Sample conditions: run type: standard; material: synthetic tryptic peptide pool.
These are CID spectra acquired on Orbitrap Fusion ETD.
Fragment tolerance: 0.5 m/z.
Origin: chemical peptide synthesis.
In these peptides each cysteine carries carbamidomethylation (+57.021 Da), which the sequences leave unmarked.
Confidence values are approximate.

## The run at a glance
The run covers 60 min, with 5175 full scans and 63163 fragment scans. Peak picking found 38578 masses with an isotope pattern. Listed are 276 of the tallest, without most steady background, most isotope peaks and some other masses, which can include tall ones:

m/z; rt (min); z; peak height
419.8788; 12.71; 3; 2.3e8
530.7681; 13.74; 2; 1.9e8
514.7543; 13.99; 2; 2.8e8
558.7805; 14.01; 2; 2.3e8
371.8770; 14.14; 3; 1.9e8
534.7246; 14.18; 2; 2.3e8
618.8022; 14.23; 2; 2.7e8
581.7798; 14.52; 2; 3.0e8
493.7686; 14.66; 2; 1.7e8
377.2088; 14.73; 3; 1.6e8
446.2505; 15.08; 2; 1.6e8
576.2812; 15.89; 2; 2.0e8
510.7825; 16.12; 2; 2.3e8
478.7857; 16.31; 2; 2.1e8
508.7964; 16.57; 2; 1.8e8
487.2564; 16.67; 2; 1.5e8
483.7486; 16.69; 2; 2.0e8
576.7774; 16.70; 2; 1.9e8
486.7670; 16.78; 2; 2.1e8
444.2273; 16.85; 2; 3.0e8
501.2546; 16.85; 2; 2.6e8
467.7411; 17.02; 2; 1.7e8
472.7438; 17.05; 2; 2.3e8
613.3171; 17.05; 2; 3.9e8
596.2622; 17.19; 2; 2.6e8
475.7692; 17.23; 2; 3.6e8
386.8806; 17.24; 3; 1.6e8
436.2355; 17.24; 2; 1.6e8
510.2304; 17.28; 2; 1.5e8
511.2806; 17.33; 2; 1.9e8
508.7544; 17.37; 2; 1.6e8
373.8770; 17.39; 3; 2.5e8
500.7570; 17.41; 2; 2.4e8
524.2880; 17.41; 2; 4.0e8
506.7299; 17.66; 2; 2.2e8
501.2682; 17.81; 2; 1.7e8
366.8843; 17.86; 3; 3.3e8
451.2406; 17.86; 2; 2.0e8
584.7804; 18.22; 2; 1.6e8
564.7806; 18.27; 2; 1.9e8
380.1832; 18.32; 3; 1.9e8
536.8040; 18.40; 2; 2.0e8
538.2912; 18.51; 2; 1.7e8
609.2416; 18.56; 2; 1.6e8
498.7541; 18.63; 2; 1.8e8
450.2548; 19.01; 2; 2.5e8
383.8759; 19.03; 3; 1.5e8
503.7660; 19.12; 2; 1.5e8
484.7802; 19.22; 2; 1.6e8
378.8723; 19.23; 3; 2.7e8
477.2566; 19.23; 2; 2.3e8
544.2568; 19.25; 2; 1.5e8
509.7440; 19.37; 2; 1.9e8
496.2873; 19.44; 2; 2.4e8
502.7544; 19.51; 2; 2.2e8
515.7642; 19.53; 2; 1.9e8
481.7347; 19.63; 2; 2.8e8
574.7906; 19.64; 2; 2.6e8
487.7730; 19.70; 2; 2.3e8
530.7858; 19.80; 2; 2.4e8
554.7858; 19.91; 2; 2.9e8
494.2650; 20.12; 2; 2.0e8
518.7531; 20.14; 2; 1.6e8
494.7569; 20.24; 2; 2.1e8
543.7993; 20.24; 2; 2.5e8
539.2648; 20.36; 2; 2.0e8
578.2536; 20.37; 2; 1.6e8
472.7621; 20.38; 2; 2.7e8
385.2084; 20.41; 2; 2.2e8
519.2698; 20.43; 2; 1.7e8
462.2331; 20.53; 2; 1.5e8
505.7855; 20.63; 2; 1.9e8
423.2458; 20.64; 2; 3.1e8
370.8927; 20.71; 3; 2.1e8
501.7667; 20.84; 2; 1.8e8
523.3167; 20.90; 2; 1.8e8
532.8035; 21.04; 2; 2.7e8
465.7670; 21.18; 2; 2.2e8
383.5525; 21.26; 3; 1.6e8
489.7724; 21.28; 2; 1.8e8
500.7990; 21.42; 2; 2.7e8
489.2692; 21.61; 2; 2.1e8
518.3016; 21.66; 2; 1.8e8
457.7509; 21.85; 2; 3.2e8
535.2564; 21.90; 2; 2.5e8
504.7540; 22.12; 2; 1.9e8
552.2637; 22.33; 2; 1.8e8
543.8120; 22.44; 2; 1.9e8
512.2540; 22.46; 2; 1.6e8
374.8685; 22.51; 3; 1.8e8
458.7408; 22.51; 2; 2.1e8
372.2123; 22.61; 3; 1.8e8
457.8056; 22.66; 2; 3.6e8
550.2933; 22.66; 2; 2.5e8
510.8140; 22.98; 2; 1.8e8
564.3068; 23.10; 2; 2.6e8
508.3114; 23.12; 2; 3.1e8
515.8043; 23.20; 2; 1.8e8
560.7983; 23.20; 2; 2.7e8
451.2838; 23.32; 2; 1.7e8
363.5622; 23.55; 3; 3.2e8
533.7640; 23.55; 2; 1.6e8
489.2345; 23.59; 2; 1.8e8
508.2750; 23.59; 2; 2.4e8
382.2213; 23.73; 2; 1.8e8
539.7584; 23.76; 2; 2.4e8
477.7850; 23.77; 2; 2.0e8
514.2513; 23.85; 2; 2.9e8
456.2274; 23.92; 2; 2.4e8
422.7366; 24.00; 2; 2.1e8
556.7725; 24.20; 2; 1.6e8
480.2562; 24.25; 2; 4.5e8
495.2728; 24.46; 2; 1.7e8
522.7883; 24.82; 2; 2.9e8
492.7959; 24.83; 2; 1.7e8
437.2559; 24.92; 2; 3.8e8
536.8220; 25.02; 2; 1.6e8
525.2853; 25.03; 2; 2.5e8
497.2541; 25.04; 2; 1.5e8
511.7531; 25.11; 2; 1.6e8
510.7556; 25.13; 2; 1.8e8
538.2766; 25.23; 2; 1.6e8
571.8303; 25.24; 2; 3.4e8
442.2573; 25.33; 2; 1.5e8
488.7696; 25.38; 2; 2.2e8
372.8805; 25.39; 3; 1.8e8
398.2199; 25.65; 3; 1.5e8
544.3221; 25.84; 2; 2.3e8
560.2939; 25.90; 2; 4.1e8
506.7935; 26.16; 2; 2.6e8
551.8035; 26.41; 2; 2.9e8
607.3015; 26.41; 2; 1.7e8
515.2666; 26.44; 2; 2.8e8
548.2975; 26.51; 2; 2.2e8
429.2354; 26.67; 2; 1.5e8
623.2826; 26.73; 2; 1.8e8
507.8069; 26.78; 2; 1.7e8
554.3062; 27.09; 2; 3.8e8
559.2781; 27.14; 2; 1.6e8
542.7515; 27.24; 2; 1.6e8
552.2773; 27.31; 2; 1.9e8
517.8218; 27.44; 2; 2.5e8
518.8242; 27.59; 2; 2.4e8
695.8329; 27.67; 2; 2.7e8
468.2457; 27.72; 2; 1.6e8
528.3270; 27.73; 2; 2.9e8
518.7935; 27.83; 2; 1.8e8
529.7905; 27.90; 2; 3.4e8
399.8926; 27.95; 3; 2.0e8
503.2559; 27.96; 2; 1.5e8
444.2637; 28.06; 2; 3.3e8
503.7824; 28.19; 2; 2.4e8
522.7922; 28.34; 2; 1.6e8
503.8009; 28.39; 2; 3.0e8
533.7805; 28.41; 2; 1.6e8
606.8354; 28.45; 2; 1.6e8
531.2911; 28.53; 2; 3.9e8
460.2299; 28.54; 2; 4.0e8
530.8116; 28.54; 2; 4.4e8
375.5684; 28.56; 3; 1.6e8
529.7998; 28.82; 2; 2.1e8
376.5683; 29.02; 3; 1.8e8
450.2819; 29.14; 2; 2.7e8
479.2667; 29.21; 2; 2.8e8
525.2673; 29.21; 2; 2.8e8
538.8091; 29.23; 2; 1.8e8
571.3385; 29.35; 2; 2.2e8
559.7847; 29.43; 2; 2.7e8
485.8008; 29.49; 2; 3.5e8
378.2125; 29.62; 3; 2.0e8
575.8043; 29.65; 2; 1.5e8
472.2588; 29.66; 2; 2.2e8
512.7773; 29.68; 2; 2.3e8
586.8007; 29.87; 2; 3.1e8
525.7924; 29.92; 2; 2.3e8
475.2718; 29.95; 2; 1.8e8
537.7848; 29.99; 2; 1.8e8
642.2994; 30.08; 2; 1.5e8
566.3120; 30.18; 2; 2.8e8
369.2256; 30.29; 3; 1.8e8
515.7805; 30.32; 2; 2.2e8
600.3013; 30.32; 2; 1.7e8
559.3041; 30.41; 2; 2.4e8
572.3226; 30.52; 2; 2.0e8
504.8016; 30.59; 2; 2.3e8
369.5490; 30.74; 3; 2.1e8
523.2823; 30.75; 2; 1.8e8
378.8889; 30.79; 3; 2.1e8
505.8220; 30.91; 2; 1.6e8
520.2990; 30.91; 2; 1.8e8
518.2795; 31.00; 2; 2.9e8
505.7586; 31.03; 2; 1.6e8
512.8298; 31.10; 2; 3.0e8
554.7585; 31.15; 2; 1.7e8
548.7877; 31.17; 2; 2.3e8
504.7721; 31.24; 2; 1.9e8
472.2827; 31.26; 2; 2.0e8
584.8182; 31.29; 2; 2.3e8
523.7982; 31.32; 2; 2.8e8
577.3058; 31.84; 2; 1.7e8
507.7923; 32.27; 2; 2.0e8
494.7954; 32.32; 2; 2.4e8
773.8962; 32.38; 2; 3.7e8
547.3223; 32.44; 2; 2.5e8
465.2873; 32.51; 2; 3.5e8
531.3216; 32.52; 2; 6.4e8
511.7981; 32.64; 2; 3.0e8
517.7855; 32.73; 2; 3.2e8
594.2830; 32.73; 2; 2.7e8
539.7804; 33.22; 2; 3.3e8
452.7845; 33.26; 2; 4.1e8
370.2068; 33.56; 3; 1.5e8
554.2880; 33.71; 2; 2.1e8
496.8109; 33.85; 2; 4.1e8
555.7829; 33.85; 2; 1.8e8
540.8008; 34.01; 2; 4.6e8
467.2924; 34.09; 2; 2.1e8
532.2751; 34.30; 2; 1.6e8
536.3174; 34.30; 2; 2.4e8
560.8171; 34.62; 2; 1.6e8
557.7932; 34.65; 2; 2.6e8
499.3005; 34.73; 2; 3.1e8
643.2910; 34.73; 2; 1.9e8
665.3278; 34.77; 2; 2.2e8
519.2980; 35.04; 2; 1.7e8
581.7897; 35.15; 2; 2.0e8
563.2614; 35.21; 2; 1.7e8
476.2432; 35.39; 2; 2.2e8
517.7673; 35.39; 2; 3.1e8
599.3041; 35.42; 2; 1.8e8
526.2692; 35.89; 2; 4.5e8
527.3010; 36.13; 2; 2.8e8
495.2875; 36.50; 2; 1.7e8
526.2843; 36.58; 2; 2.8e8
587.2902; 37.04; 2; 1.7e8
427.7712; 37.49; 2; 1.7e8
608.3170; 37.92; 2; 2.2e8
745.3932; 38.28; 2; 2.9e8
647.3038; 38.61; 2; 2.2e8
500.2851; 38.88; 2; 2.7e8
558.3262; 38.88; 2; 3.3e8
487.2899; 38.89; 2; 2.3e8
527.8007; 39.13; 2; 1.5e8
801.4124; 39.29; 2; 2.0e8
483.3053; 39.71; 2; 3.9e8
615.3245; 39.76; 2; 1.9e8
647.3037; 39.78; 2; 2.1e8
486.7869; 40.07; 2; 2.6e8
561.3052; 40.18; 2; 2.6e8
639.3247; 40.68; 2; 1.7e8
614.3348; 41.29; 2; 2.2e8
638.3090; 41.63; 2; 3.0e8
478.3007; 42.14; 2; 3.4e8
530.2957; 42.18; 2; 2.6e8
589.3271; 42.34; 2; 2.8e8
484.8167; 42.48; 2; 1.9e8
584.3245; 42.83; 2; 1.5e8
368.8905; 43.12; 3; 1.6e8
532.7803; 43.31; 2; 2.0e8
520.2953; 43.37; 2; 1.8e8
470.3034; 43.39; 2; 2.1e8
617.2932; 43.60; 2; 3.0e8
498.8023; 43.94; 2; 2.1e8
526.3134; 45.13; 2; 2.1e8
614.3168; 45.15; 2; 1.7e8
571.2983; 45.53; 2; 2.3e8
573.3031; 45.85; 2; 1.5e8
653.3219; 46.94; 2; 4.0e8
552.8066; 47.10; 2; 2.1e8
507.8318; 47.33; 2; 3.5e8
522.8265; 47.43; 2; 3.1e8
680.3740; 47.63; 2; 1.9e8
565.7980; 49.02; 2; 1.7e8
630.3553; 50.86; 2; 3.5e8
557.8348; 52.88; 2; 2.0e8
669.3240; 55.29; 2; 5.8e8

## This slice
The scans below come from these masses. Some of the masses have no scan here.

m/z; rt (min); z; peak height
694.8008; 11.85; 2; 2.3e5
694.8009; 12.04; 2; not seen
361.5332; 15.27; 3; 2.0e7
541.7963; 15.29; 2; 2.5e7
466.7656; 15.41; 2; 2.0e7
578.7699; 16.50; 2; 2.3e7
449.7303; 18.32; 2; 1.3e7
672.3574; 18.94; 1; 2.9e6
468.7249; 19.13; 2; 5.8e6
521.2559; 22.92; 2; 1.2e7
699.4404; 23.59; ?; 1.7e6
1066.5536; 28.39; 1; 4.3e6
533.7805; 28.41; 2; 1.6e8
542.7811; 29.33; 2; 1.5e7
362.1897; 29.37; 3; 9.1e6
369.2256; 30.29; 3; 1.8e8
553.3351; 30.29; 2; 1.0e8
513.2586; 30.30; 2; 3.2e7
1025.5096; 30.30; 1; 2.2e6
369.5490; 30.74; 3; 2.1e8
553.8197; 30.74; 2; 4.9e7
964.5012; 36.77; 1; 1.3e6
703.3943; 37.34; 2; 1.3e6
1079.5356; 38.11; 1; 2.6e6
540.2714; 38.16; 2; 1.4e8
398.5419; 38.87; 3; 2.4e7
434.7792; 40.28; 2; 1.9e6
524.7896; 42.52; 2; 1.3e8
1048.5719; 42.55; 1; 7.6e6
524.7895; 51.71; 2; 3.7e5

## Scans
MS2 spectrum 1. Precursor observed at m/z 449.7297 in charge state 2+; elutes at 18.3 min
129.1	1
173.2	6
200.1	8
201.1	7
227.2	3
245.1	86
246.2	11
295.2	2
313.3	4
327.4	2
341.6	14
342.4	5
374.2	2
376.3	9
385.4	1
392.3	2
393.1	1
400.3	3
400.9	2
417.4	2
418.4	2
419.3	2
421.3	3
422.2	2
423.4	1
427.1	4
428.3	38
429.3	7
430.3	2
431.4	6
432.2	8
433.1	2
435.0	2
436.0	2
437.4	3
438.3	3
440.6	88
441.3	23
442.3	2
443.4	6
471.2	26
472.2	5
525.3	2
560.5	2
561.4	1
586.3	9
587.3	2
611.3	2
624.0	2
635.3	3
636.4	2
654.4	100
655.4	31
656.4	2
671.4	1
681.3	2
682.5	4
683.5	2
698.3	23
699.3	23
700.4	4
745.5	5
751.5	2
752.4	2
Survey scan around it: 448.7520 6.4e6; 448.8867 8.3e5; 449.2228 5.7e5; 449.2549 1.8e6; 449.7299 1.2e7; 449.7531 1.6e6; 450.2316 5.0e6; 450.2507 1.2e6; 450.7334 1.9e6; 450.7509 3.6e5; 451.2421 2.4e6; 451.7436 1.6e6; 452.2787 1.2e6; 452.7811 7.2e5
Annotated peaks: b2 (200.1) | y2-H2O (227.2) | y2 (245.1) | b3 (313.3) | b7(2+) (376.3) | a4 (400.3) | b4 (428.3) | b4 M+1 (429.3) | prec-H2O(2+) (440.6) | y4 (471.2) | y4 M+1 (472.2) | b5 (525.3) | y5 (586.3) | y5 M+1 (587.3) | b6 (654.4) | b6 M+1 (655.4) | y6 (699.3) | y6 M+1 (700.4)
Best match: AKLDPEPE
Confidence in the match: 99%

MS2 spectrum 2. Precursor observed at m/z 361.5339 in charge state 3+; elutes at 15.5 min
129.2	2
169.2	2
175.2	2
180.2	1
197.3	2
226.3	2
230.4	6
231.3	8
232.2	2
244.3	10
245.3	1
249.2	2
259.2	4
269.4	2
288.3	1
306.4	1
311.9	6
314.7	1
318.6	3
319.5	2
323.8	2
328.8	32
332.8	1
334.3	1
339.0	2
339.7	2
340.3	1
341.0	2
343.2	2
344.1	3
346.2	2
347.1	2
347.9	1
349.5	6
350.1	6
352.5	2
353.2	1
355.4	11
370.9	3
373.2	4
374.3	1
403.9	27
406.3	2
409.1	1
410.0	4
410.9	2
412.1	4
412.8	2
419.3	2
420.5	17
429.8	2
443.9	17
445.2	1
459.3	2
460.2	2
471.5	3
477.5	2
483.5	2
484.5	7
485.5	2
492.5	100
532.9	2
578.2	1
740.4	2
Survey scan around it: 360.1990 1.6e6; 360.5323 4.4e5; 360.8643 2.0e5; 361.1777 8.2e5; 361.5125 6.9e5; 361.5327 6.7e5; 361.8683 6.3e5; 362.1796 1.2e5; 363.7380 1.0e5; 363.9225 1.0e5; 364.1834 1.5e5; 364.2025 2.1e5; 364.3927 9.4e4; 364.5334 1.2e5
Annotated peaks: y2 (244.3) | y8(3+) (328.8) | y3 (373.2) | y3 M+1 (374.3) | b7(2+) (420.5) | y7(2+) (443.9) | y8(2+) (492.5)
Best match: VPLREDEPK
Confidence in the match: 80%

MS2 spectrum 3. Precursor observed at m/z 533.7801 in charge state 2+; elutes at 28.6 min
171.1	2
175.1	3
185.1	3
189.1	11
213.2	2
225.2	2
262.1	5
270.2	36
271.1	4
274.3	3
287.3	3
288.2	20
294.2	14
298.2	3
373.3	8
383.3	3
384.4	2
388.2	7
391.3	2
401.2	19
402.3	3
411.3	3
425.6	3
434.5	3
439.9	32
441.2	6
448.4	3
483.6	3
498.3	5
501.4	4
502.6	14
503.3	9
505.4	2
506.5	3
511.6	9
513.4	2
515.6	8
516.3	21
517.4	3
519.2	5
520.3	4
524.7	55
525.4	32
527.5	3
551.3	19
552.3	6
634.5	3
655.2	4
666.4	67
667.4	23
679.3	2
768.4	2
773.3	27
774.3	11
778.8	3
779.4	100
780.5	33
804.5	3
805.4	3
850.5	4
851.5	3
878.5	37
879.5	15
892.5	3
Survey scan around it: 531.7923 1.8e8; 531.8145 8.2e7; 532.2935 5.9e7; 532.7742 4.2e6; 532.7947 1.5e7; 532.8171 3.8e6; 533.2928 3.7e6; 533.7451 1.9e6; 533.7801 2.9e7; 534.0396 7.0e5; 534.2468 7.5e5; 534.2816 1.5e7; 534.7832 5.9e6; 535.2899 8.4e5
Annotated peaks: b2-H2O (171.1) | y1 (175.1) | b2 (189.1) | b3-H2O (270.2) | y2 (274.3) | b3 (288.2) | a4 (373.3) | b4-H2O (383.3) | y3 (388.2) | b4 (401.2) | b4 M+1 (402.3) | y7(2+) (439.9) | b5-H2O (498.3) | b5 (516.3) | b5 M+1 (517.4) | prec-H2O(2+) (524.7) | y4 (551.3) | y4 M+1 (552.3) | y5 (666.4) | y5 M+1 (667.4) | b6 (679.3) | y6 (779.4) | y6 M+1 (780.5) | y7 (878.5) | y7 M+1 (879.5) | b8 (892.5)
Best match: TSVIDYNVR
Confidence in the match: 99%

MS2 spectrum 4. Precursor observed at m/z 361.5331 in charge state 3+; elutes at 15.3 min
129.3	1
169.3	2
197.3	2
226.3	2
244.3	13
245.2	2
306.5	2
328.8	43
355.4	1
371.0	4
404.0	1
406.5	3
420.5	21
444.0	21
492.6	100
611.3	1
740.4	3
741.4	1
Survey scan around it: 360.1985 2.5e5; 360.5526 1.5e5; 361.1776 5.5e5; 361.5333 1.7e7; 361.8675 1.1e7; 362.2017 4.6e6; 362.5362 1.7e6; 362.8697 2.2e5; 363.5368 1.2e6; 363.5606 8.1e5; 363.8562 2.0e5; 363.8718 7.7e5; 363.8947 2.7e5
Annotated peaks: b2 (197.3) | y2 (244.3) | y8(3+) (328.8) | b7(2+) (420.5) | y7(2+) (444.0) | y8(2+) (492.6)
Best match: VPLREDEPK
Confidence in the match: 99%

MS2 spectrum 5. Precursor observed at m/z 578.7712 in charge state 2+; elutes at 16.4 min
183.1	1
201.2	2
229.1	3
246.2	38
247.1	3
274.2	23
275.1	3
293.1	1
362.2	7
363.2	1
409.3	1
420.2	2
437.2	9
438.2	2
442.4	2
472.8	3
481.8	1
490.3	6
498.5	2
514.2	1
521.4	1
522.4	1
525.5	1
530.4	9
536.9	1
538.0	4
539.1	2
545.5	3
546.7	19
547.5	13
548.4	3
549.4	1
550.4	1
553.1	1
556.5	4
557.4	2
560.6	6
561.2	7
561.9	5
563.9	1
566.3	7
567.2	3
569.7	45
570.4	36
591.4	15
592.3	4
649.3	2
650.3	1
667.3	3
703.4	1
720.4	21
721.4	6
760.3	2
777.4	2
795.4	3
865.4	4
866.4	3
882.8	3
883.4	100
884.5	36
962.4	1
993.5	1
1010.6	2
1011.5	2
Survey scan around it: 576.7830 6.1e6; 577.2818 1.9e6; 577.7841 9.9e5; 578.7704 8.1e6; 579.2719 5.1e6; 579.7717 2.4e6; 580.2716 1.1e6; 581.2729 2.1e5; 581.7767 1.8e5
Annotated peaks: a2 (246.2) | b2 (274.2) | y3 (362.2) | y3 M+1 (363.2) | b3 (437.2) | b3 M+1 (438.2) | y7(2+) (442.4) | y4 (490.3) | b4 (566.3) | b4 M+1 (567.2) | prec-H2O(2+) (569.7) | y5 (591.4) | y5 M+1 (592.3) | b5 (667.3) | y6 (720.4) | y6 M+1 (721.4) | b6-H2O (777.4) | b6 (795.4) | y7 (883.4) | y7 M+1 (884.5) | b8 (1010.6) | b8 M+1 (1011.5)
Best match: CIYETQSQK
Confidence in the match: 99%

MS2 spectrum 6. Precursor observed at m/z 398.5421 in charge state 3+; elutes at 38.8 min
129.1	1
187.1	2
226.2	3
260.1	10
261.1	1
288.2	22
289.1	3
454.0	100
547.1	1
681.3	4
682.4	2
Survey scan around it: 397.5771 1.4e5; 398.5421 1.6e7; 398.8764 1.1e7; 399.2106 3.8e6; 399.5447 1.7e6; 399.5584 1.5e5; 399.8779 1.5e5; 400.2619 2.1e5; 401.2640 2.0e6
Annotated peaks: no assignments
Best match: no peptide assigned

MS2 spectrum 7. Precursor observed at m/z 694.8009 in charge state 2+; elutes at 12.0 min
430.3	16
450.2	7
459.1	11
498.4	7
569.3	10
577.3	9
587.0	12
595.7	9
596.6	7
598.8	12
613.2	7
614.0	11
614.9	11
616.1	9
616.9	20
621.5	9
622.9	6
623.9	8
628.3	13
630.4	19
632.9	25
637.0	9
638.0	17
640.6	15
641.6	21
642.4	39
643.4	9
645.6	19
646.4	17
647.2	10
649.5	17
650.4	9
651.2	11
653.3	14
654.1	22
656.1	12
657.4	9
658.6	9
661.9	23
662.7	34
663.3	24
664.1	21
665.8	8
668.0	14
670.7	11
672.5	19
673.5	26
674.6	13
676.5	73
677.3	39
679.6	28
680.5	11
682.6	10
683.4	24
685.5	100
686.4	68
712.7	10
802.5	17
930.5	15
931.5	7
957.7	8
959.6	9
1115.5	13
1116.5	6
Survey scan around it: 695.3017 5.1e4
Annotated peaks: b4 (459.1) | b5-H2O (498.4) | b6-H2O (569.3) | y12(2+) (630.4) | b12(2+) (642.4) | y6 (673.5) | y6 M+1 (674.6) | prec-H2O(2+) (685.5) | y7 (802.5) | y9 (930.5) | y9 M+1 (931.5) | b10 (1115.5) | b10 M+1 (1116.5)
Best match: EEAEGAEDRQPAS
Confidence in the match: 99%

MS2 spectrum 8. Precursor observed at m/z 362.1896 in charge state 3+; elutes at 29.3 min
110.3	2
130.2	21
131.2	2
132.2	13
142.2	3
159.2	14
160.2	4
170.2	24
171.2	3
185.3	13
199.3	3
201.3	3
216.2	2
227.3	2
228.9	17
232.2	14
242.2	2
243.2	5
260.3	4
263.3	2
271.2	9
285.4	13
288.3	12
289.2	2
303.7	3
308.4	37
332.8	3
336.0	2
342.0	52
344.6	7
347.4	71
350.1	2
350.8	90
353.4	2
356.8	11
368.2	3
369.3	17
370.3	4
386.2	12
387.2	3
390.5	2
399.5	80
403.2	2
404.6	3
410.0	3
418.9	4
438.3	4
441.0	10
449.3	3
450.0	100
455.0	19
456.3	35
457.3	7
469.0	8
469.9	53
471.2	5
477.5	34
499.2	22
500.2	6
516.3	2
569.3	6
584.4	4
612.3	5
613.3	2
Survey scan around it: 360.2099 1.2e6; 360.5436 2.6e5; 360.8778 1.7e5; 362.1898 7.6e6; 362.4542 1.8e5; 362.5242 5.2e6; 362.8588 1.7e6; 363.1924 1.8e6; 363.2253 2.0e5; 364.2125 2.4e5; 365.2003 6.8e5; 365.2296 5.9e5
Annotated peaks: W immonium (159.2) | y3(2+) (185.3) | y4(2+) (228.9) | y2 (232.2) | a2 (260.3) | y5(2+) (285.4) | b2 (288.3) | y6(2+) (342.0) | y3 (369.3) | y3 M+1 (370.3) | y7(2+) (399.5) | b3 (403.2) | y8-H2O(2+) (441.0) | y8(2+) (450.0) | y4 (456.3) | y4 M+1 (457.3) | b4 (516.3) | y5 (569.3)
Best match: WTDILSHGR
Confidence in the match: 99%

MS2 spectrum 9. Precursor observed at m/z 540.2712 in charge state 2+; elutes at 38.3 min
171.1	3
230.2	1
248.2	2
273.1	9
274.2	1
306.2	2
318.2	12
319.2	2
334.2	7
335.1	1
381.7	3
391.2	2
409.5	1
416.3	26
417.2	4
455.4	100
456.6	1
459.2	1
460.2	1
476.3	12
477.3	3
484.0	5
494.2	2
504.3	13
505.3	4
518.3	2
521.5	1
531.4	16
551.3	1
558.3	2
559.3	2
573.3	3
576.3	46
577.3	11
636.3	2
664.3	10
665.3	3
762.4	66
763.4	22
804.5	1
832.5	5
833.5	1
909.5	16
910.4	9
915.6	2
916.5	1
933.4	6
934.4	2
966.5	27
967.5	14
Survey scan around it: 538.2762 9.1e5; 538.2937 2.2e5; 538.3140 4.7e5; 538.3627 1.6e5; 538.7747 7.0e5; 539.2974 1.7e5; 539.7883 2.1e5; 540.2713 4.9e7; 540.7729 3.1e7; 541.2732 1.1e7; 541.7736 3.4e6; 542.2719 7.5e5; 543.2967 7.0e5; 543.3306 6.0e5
Annotated peaks: b2 (171.1) | y2 (248.2) | b3 (318.2) | y6(2+) (381.7) | y4 (416.3) | y4 M+1 (417.2) | y7(2+) (455.4) | a4 (476.3) | y8(2+) (484.0) | b4 (504.3) | b4 M+1 (505.3) | prec-H2O(2+) (531.4) | y5-H2O (558.3) | y5-NH3 (559.3) | y5 (576.3) | y5 M+1 (577.3) | a5 (636.3) | b5 (664.3) | b5 M+1 (665.3) | y6 (762.4) | y6 M+1 (763.4) | b7 (832.5) | b7 M+1 (833.5) | y7 (909.5) | y7 M+1 (910.4) | b8-H2O (915.6) | b8 (933.4) | b8 M+1 (934.4) | y8 (966.5) | y8 M+1 (967.5)
Best match: IGFWCPATK
Confidence in the match: 99%

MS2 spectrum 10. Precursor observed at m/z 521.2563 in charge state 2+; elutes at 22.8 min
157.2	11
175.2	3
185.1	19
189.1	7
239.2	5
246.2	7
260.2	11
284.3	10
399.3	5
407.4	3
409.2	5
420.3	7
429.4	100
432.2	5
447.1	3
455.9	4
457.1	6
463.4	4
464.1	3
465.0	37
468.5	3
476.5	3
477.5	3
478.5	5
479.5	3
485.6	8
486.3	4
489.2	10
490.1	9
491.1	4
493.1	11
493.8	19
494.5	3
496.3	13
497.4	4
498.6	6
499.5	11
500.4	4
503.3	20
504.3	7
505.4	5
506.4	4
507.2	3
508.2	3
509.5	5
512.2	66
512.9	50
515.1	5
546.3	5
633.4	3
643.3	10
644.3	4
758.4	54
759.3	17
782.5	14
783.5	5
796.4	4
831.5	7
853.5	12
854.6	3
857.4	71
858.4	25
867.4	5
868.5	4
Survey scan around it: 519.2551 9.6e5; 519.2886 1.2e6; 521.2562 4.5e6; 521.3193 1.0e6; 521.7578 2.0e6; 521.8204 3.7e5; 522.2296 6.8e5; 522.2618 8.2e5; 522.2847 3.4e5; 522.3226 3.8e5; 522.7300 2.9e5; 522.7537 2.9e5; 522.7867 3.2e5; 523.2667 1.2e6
Annotated peaks: a2 or y1-H2O (157.2) | y1 (175.2) | b2 (185.1) | y2 (246.2) | b3 (284.3) | b4 (399.3) | y3 (409.2) | y7(2+) (429.4) | y4 (496.3) | y4 M+1 (497.4) | prec-H2O(2+) (512.2) | b5 (546.3) | b6 (633.4) | y5 (643.3) | y5 M+1 (644.3) | y6 (758.4) | y6 M+1 (759.3) | b7 (796.4) | y7 (857.4) | y7 M+1 (858.4) | b8 (867.4)
Best match: AIVDM[Oxidation]SYAR
Confidence in the match: 99%

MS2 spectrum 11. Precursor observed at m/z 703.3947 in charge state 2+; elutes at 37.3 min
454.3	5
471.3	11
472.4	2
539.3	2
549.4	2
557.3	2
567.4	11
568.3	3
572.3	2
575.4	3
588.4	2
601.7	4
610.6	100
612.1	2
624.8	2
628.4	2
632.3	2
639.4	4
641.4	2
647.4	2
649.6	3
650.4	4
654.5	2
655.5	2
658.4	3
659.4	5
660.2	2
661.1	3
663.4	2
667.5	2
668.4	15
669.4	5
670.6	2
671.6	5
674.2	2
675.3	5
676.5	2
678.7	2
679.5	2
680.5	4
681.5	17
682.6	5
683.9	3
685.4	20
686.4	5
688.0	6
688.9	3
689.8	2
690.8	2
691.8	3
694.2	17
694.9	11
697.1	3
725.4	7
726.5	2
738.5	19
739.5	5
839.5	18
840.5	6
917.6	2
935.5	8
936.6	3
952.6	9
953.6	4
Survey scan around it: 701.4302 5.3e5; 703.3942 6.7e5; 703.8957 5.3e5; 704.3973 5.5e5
Annotated peaks: y4 (471.3) | y4 M+1 (472.4) | b6 or y5-NH3 (567.4) | y12(2+) (610.6) | b7-H2O (650.4) | b7 (668.4) | b7 M+1 (669.4) | y6 (681.5) | y6 M+1 (682.6) | b8 (725.4) | b8 M+1 (726.5) | y7 (738.5) | y7 M+1 (739.5) | y8 (839.5) | y8 M+1 (840.5) | b10 (935.5) | b10 M+1 (936.6) | y9 (952.6) | y9 M+1 (953.6)
Best match: GEPGLLTGPLPAQR
Confidence in the match: 99%

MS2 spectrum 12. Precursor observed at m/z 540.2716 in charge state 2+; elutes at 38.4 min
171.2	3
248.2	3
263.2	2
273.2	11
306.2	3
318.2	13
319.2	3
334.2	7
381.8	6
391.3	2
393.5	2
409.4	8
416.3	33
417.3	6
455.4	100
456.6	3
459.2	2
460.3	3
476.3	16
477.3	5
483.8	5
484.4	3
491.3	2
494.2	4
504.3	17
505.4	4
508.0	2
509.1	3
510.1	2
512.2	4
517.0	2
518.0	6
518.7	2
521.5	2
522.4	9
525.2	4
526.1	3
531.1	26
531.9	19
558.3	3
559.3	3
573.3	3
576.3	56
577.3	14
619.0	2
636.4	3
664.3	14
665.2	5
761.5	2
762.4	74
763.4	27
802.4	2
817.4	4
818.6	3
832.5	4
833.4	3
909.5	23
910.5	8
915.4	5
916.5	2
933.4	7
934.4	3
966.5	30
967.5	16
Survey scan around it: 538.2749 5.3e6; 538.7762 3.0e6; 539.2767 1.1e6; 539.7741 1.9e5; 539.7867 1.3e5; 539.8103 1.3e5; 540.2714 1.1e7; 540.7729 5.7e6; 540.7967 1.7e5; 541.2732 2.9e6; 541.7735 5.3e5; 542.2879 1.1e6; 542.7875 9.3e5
The same precursor as scan 9 and at about the same time. The peaks in common include scan 9's y2, y4, y5, y6, y7, y7(2+), y8 and y8(2+).
Annotated peaks: b2 (171.2) | y2 (248.2) | b3 (318.2) | y3 (319.2) | y4 (416.3) | y4 M+1 (417.3) | y7(2+) (455.4) | a4 (476.3) | y8(2+) (483.8) | b4 (504.3) | b4 M+1 (505.4) | prec-H2O(2+) (531.1) | y5-H2O (558.3) | y5-NH3 (559.3) | y5 (576.3) | y5 M+1 (577.3) | a5 (636.4) | b5 (664.3) | b5 M+1 (665.2) | b6 (761.5) | y6 (762.4) | y6 M+1 (763.4) | b7 (832.5) | b7 M+1 (833.4) | y7 (909.5) | y7 M+1 (910.5) | b8-H2O (915.4) | b8-H2O M+1 (916.5) | b8 (933.4) | b8 M+1 (934.4) | y8 (966.5) | y8 M+1 (967.5)
Best match: IGFWCPATK
Confidence in the match: 99%

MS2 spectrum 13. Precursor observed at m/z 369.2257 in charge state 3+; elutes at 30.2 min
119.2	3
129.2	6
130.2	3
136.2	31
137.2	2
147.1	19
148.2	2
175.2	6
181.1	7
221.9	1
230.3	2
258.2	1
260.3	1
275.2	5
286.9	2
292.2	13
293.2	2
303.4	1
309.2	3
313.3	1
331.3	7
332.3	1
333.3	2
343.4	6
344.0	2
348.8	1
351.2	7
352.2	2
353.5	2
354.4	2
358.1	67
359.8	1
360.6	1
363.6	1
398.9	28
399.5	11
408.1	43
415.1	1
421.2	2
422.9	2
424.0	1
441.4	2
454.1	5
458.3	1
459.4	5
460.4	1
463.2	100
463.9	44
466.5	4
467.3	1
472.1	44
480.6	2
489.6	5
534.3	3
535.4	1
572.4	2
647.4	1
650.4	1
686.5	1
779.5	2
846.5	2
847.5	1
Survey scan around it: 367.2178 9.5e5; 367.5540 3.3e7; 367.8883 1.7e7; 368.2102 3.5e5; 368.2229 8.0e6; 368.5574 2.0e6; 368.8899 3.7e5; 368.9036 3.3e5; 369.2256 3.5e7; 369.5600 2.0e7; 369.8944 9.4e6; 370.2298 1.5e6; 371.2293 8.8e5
Annotated peaks: Y immonium (136.2) | y1 (147.1) | y4(2+) (230.3) | b2-NH3 (275.2) | y5(2+) (286.9) | b2 (292.2) | y3 (331.3) | y6(2+) (343.4) | y7-H2O(2+) (398.9) | y7(2+) (408.1) | b3 (421.2) | y4 (459.4) | y4 M+1 (460.4) | y8(2+) (472.1) | b4 (534.3) | b4 M+1 (535.4) | y5 (572.4)
Best match: YQELLKAIK
Confidence in the match: 99%

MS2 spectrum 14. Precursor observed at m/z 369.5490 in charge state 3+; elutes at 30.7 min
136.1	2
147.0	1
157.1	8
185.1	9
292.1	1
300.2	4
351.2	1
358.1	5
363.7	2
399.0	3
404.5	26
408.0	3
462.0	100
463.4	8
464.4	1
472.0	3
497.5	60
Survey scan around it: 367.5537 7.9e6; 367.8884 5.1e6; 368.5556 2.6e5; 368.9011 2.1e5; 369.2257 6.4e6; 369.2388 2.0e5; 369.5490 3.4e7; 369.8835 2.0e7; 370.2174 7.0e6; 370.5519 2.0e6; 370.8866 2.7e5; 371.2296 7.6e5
Annotated peaks: Y immonium (136.1) | b2 (185.1) | b3 (300.2) | y6(2+) (404.5) | y7(2+) (462.0) | y8(2+) (497.5)
Best match: LADLRYLSR
Confidence in the match: 90%

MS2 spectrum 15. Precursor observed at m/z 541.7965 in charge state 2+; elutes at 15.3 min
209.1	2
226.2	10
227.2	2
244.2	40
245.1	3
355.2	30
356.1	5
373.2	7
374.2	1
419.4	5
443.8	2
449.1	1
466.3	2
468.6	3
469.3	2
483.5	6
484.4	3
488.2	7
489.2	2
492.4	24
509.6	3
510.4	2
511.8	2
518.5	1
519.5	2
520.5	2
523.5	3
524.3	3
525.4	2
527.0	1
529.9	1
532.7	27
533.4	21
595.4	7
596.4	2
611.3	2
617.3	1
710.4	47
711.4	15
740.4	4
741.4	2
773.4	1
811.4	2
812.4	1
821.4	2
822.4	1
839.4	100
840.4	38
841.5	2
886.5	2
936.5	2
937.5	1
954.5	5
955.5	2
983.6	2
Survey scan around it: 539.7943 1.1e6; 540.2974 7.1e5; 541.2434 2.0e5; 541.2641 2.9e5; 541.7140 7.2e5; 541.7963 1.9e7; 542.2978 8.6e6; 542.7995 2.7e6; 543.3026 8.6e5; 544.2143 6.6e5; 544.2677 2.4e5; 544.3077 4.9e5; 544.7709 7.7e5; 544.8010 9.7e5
Same neutral mass as scan 4, at another charge and at about the same time. Shared peaks include that scan's y2, y7(2+) and y8(2+).
Annotated peaks: y2-H2O (226.2) | y2 (244.2) | y3-H2O (355.2) | y3 (373.2) | y3 M+1 (374.2) | y7(2+) (443.8) | y4 (488.2) | y4 M+1 (489.2) | y8(2+) (492.4) | prec-H2O(2+) (532.7) | b5 (595.4) | b5 M+1 (596.4) | b6 (710.4) | b6 M+1 (711.4) | b7 (839.4) | b7 M+1 (840.4) | y7 (886.5) | b8 (936.5) | b8 M+1 (937.5)
Best match: VPLREDEPK
Confidence in the match: 99%

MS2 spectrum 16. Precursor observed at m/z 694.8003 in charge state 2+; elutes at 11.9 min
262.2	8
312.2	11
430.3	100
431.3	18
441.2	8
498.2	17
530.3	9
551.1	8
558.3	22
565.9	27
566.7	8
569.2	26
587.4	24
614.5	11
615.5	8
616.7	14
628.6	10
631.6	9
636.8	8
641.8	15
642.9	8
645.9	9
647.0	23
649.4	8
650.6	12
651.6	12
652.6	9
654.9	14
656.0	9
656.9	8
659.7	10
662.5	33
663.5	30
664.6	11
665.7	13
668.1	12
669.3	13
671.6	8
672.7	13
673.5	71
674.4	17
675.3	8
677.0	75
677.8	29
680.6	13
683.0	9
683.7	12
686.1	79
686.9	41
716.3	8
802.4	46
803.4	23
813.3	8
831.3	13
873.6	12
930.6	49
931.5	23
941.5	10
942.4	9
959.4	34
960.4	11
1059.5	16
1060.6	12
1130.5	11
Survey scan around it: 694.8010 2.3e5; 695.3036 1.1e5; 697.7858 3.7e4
Same precursor as scan 7 and at about the same time. The peaks in common include that scan's y6, y7 and y9.
Annotated peaks: b3-H2O (312.2) | b4-H2O (441.2) | b5-H2O (498.2) | y10(2+) (530.3) | y5 (558.3) | y11(2+) (565.9) | b6-H2O (569.2) | b6 (587.4) | y6 (673.5) | y6 M+1 (674.4) | prec-H2O(2+) (686.1) | b7 (716.3) | y7 (802.4) | y7 M+1 (803.4) | b8-H2O (813.3) | b8 (831.3) | y8 (873.6) | y9 (930.6) | y9 M+1 (931.5) | y10 (1059.5) | y10 M+1 (1060.6) | y11 (1130.5)
Best match: EEAEGAEDRQPAS
Confidence in the match: 95%

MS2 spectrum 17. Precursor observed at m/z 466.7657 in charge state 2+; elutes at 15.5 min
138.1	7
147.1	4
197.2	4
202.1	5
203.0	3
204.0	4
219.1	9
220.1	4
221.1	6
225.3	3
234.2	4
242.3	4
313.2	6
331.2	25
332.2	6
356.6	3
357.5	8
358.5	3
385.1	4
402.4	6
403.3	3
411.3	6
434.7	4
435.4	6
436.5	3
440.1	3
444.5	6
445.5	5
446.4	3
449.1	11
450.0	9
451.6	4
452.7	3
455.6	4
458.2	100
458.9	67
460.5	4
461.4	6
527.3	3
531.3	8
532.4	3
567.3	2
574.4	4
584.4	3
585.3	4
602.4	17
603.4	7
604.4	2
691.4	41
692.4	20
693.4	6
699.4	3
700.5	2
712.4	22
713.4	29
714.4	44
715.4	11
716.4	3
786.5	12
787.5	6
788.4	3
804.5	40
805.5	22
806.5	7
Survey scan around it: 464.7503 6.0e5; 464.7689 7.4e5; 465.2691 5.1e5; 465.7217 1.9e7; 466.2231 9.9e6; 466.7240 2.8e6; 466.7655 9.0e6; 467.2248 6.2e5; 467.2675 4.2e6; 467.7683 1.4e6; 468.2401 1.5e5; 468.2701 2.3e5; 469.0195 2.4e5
Annotated peaks: y1 (147.1) | b2-NH3 (225.3) | y2 (234.2) | b2 (242.3) | y3-H2O (313.2) | y3 (331.2) | b3-NH3 (385.1) | prec-H2O(2+) (458.2) | y5 (531.3) | y5 M+1 (532.4) | b5-H2O (584.4) | b5-NH3 (585.3) | b5 (602.4) | b5 M+1 (603.4) | y6 (691.4) | y6 M+1 (692.4) | b6 (699.4) | b7 (786.5) | y7 (804.5) | y7 M+1 (805.5)
Best match: KICSLPSK
Confidence in the match: 99%

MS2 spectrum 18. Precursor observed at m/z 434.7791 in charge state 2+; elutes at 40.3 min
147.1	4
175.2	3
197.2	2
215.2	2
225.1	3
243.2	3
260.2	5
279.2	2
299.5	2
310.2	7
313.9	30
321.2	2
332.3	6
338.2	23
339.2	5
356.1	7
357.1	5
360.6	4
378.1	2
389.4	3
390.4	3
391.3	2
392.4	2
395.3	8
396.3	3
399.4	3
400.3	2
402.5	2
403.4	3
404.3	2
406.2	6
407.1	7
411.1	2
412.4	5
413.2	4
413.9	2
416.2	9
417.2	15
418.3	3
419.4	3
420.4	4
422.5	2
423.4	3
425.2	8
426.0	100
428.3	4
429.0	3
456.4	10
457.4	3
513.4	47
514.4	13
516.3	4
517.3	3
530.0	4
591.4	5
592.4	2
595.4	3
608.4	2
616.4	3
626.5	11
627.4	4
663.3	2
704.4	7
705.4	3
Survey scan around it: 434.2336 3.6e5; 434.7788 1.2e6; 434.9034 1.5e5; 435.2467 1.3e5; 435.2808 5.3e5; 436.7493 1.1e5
Annotated peaks: y1 (147.1) | a2 (215.2) | b2-H2O (225.1) | y2 (260.2) | y6(2+) (313.9) | b3-H2O (338.2) | b4-H2O (395.3) | prec-H2O(2+) (426.0) | y4 (456.4) | y4 M+1 (457.4) | y5 (513.4) | y5 M+1 (514.4) | b6-H2O (591.4) | b6-H2O M+1 (592.4) | y6 (626.5) | y6 M+1 (627.4) | b7-H2O (704.4) | b7-H2O M+1 (705.4)
Best match: ELLGPVLK
Confidence in the match: 99%

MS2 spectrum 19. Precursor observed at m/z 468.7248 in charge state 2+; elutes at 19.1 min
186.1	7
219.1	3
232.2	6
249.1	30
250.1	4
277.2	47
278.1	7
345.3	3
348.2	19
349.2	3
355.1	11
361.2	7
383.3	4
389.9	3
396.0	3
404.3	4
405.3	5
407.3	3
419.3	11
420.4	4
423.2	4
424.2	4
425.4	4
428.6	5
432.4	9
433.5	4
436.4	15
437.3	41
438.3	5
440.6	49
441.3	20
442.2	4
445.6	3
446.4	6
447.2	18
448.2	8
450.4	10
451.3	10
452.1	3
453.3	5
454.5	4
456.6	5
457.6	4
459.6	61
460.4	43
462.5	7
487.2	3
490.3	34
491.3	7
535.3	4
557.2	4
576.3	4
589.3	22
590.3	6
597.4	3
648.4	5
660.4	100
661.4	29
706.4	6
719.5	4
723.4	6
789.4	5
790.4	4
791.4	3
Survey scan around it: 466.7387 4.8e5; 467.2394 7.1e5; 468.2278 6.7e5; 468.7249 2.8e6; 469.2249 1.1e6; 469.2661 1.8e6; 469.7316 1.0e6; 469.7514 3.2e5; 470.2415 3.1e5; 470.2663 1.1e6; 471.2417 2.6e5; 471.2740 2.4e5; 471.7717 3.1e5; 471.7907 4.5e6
Annotated peaks: y2 (232.2) | a2 (249.1) | b2 (277.2) | b3 (348.2) | y3 (361.2) | b4 (447.2) | prec-H2O(2+) (459.6) | y4 (490.3) | y4 M+1 (491.3) | b5 (576.3) | y5 (589.3) | y5 M+1 (590.3) | y6 (660.4) | y6 M+1 (661.4) | y7 (789.4)
Best match: FEAVEEGR
Confidence in the match: 99%

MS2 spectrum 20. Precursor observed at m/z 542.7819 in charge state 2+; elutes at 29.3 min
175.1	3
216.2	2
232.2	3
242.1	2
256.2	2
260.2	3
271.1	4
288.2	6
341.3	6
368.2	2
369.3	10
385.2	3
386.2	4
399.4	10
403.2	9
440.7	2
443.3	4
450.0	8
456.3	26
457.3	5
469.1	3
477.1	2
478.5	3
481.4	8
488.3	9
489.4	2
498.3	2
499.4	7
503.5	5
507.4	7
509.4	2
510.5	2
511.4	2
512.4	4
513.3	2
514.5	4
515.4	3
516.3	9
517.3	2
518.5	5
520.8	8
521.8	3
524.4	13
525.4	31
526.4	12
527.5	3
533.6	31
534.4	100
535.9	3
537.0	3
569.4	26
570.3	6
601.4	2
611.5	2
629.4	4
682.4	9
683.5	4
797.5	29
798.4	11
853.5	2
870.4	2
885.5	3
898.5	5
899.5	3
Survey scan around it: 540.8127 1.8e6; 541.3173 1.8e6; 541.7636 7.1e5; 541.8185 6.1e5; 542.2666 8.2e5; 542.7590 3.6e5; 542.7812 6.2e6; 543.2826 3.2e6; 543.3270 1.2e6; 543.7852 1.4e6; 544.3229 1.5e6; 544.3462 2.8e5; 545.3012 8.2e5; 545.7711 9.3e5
Same neutral mass as scan 8, at another charge and at about the same time. Recurring here: that scan's b3, b4, y2, y3, y4, y5, y7(2+) and y8(2+).
Annotated peaks: y1 (175.1) | y2 (232.2) | a2 (260.2) | b2 (288.2) | y3 (369.3) | b3-H2O (385.2) | y7(2+) (399.4) | b3 (403.2) | y8(2+) (450.0) | y4 (456.3) | y4 M+1 (457.3) | a4 (488.3) | b4-H2O (498.3) | b4 (516.3) | b4 M+1 (517.3) | prec-H2O(2+) (533.6) | y5 (569.4) | y5 M+1 (570.3) | a5 (601.4) | b5-H2O (611.5) | b5 (629.4) | y6 (682.4) | y6 M+1 (683.5) | y7 (797.5) | y7 M+1 (798.4) | b7 (853.5) | y8 (898.5) | y8 M+1 (899.5)
Best match: WTDILSHGR
Confidence in the match: 99%

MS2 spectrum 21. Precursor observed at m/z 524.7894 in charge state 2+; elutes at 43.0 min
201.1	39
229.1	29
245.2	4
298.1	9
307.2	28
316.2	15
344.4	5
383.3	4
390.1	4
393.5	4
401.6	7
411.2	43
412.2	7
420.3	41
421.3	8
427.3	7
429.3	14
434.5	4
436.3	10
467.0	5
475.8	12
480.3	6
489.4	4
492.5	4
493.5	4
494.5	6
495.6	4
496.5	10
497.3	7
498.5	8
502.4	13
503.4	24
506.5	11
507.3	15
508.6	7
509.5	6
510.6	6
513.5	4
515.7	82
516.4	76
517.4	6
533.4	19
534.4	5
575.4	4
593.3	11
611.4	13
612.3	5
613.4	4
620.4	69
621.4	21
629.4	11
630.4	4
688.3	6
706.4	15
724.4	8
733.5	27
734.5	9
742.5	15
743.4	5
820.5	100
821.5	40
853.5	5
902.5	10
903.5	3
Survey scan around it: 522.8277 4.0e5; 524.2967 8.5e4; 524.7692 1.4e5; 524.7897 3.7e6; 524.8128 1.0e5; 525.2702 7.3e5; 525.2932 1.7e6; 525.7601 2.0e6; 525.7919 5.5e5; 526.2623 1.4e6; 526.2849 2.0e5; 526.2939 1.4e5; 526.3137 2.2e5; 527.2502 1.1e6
Annotated peaks: a2 (201.1) | b2 (229.1) | b3-H2O (298.1) | y2 (307.2) | b3 (316.2) | y7(2+) or b4-H2O (411.2) | y3 (420.3) | y3 M+1 (421.3) | b4 (429.3) | prec-H2O(2+) (515.7) | y4 (533.4) | y4 M+1 (534.4) | b6-H2O (611.4) | b6-H2O M+1 (612.3) | y5 (620.4) | y5 M+1 (621.4) | b6 (629.4) | b6 M+1 (630.4) | b7-H2O (724.4) | y6 (733.5) | y6 M+1 (734.5) | b7 (742.5) | b7 M+1 (743.4) | y7 (820.5) | y7 M+1 (821.5) | b8 (902.5) | b8 M+1 (903.5)
Best match: DLSLSIICK
Confidence in the match: 99%

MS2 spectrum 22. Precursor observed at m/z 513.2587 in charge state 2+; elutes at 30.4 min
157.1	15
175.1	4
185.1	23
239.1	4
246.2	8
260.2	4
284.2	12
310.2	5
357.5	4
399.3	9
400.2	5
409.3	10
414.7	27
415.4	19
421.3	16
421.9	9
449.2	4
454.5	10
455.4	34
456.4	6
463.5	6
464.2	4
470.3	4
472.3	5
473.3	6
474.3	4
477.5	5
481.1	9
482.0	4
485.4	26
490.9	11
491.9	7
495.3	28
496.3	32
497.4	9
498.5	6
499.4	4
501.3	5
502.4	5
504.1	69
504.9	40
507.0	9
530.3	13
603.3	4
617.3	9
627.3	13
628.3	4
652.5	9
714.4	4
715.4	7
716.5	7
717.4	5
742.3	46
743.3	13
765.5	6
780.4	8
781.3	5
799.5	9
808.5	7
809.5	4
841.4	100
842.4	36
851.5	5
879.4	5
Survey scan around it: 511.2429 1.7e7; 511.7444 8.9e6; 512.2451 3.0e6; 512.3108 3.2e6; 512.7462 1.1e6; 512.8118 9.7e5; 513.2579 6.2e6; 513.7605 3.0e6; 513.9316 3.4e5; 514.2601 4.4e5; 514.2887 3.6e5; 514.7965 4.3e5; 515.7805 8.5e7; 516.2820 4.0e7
Against scan 10, this peptide measures about 16.00 Da lighter. The peaks in common include scan 10's b2, b3, b4, y1, y2, y3 and y4. Shifted by that mass: that scan's b5 to 530.3, b6 to 617.3, b7 to 780.4, b8 to 851.5, y5 to 627.3.
Annotated peaks: a2 or y1-H2O (157.1) | y1 (175.1) | b2 (185.1) | y2 (246.2) | b3 (284.2) | b4 (399.3) | y3 (409.3) | y7(2+) (421.3) | y4 (496.3) | y4 M+1 (497.4) | prec-H2O(2+) (504.1) | b5 (530.3) | b6 (617.3) | y5 (627.3) | y5 M+1 (628.3) | y6 (742.3) | y6 M+1 (743.3) | b7 (780.4) | b7 M+1 (781.3) | y7 (841.4) | y7 M+1 (842.4) | b8 (851.5)
Best match: AIVDMSYAR
Confidence in the match: 99%

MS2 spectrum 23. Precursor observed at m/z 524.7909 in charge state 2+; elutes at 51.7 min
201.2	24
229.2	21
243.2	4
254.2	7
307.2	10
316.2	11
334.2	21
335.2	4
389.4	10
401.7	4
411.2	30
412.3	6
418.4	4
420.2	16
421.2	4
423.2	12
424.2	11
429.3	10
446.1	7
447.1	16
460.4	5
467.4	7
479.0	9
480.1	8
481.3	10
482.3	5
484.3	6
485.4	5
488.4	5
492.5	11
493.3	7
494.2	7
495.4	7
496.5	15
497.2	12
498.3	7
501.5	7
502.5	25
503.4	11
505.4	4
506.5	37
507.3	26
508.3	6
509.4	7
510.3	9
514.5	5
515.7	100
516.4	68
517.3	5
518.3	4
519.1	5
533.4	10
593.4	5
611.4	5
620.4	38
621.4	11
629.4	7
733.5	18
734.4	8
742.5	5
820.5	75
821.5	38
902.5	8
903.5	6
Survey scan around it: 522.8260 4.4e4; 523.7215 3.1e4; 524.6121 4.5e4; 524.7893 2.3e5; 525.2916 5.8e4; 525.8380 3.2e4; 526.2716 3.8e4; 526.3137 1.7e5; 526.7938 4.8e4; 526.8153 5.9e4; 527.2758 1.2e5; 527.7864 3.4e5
Same precursor as scan 21, but 9 min later. Shared peaks include that scan's b7, b8, y2, y3, y4, y5, y6 and y7.
Annotated peaks: a2 (201.2) | b2 (229.2) | y2 (307.2) | b3 (316.2) | y7(2+) or b4-H2O (411.2) | y3 (420.2) | y3 M+1 (421.2) | b4 (429.3) | y8(2+) (467.4) | a5 (488.4) | prec-H2O(2+) (515.7) | y4 (533.4) | b6-H2O (611.4) | y5 (620.4) | y5 M+1 (621.4) | b6 (629.4) | y6 (733.5) | y6 M+1 (734.4) | b7 (742.5) | y7 (820.5) | y7 M+1 (821.5) | b8 (902.5)
Best match: DLSLSIICK
Confidence in the match: 99%

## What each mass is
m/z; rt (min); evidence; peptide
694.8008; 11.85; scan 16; EEAEGAEDRQPAS
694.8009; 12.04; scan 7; EEAEGAEDRQPAS
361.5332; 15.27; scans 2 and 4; VPLREDEPK
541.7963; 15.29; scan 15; VPLREDEPK
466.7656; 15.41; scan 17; KICSLPSK
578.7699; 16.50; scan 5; CIYETQSQK
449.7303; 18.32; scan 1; AKLDPEPE
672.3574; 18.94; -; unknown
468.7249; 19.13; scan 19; FEAVEEGR
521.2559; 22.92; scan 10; AIVDM[Oxidation]SYAR
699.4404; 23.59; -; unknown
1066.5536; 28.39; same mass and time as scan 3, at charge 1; TSVIDYNVR
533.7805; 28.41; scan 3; TSVIDYNVR
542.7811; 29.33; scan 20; WTDILSHGR
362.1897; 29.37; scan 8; WTDILSHGR
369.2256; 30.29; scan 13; YQELLKAIK
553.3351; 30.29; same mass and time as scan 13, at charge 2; YQELLKAIK
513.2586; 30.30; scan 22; AIVDMSYAR
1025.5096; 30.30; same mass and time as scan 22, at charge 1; AIVDMSYAR
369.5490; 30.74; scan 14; LADLRYLSR
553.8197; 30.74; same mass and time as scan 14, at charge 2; LADLRYLSR
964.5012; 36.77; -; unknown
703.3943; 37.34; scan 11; GEPGLLTGPLPAQR
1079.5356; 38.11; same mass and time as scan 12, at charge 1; IGFWCPATK
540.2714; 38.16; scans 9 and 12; IGFWCPATK
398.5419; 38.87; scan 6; unknown
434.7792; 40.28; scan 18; ELLGPVLK
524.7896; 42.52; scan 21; DLSLSIICK
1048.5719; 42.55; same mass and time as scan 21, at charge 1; DLSLSIICK
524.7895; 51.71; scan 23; DLSLSIICK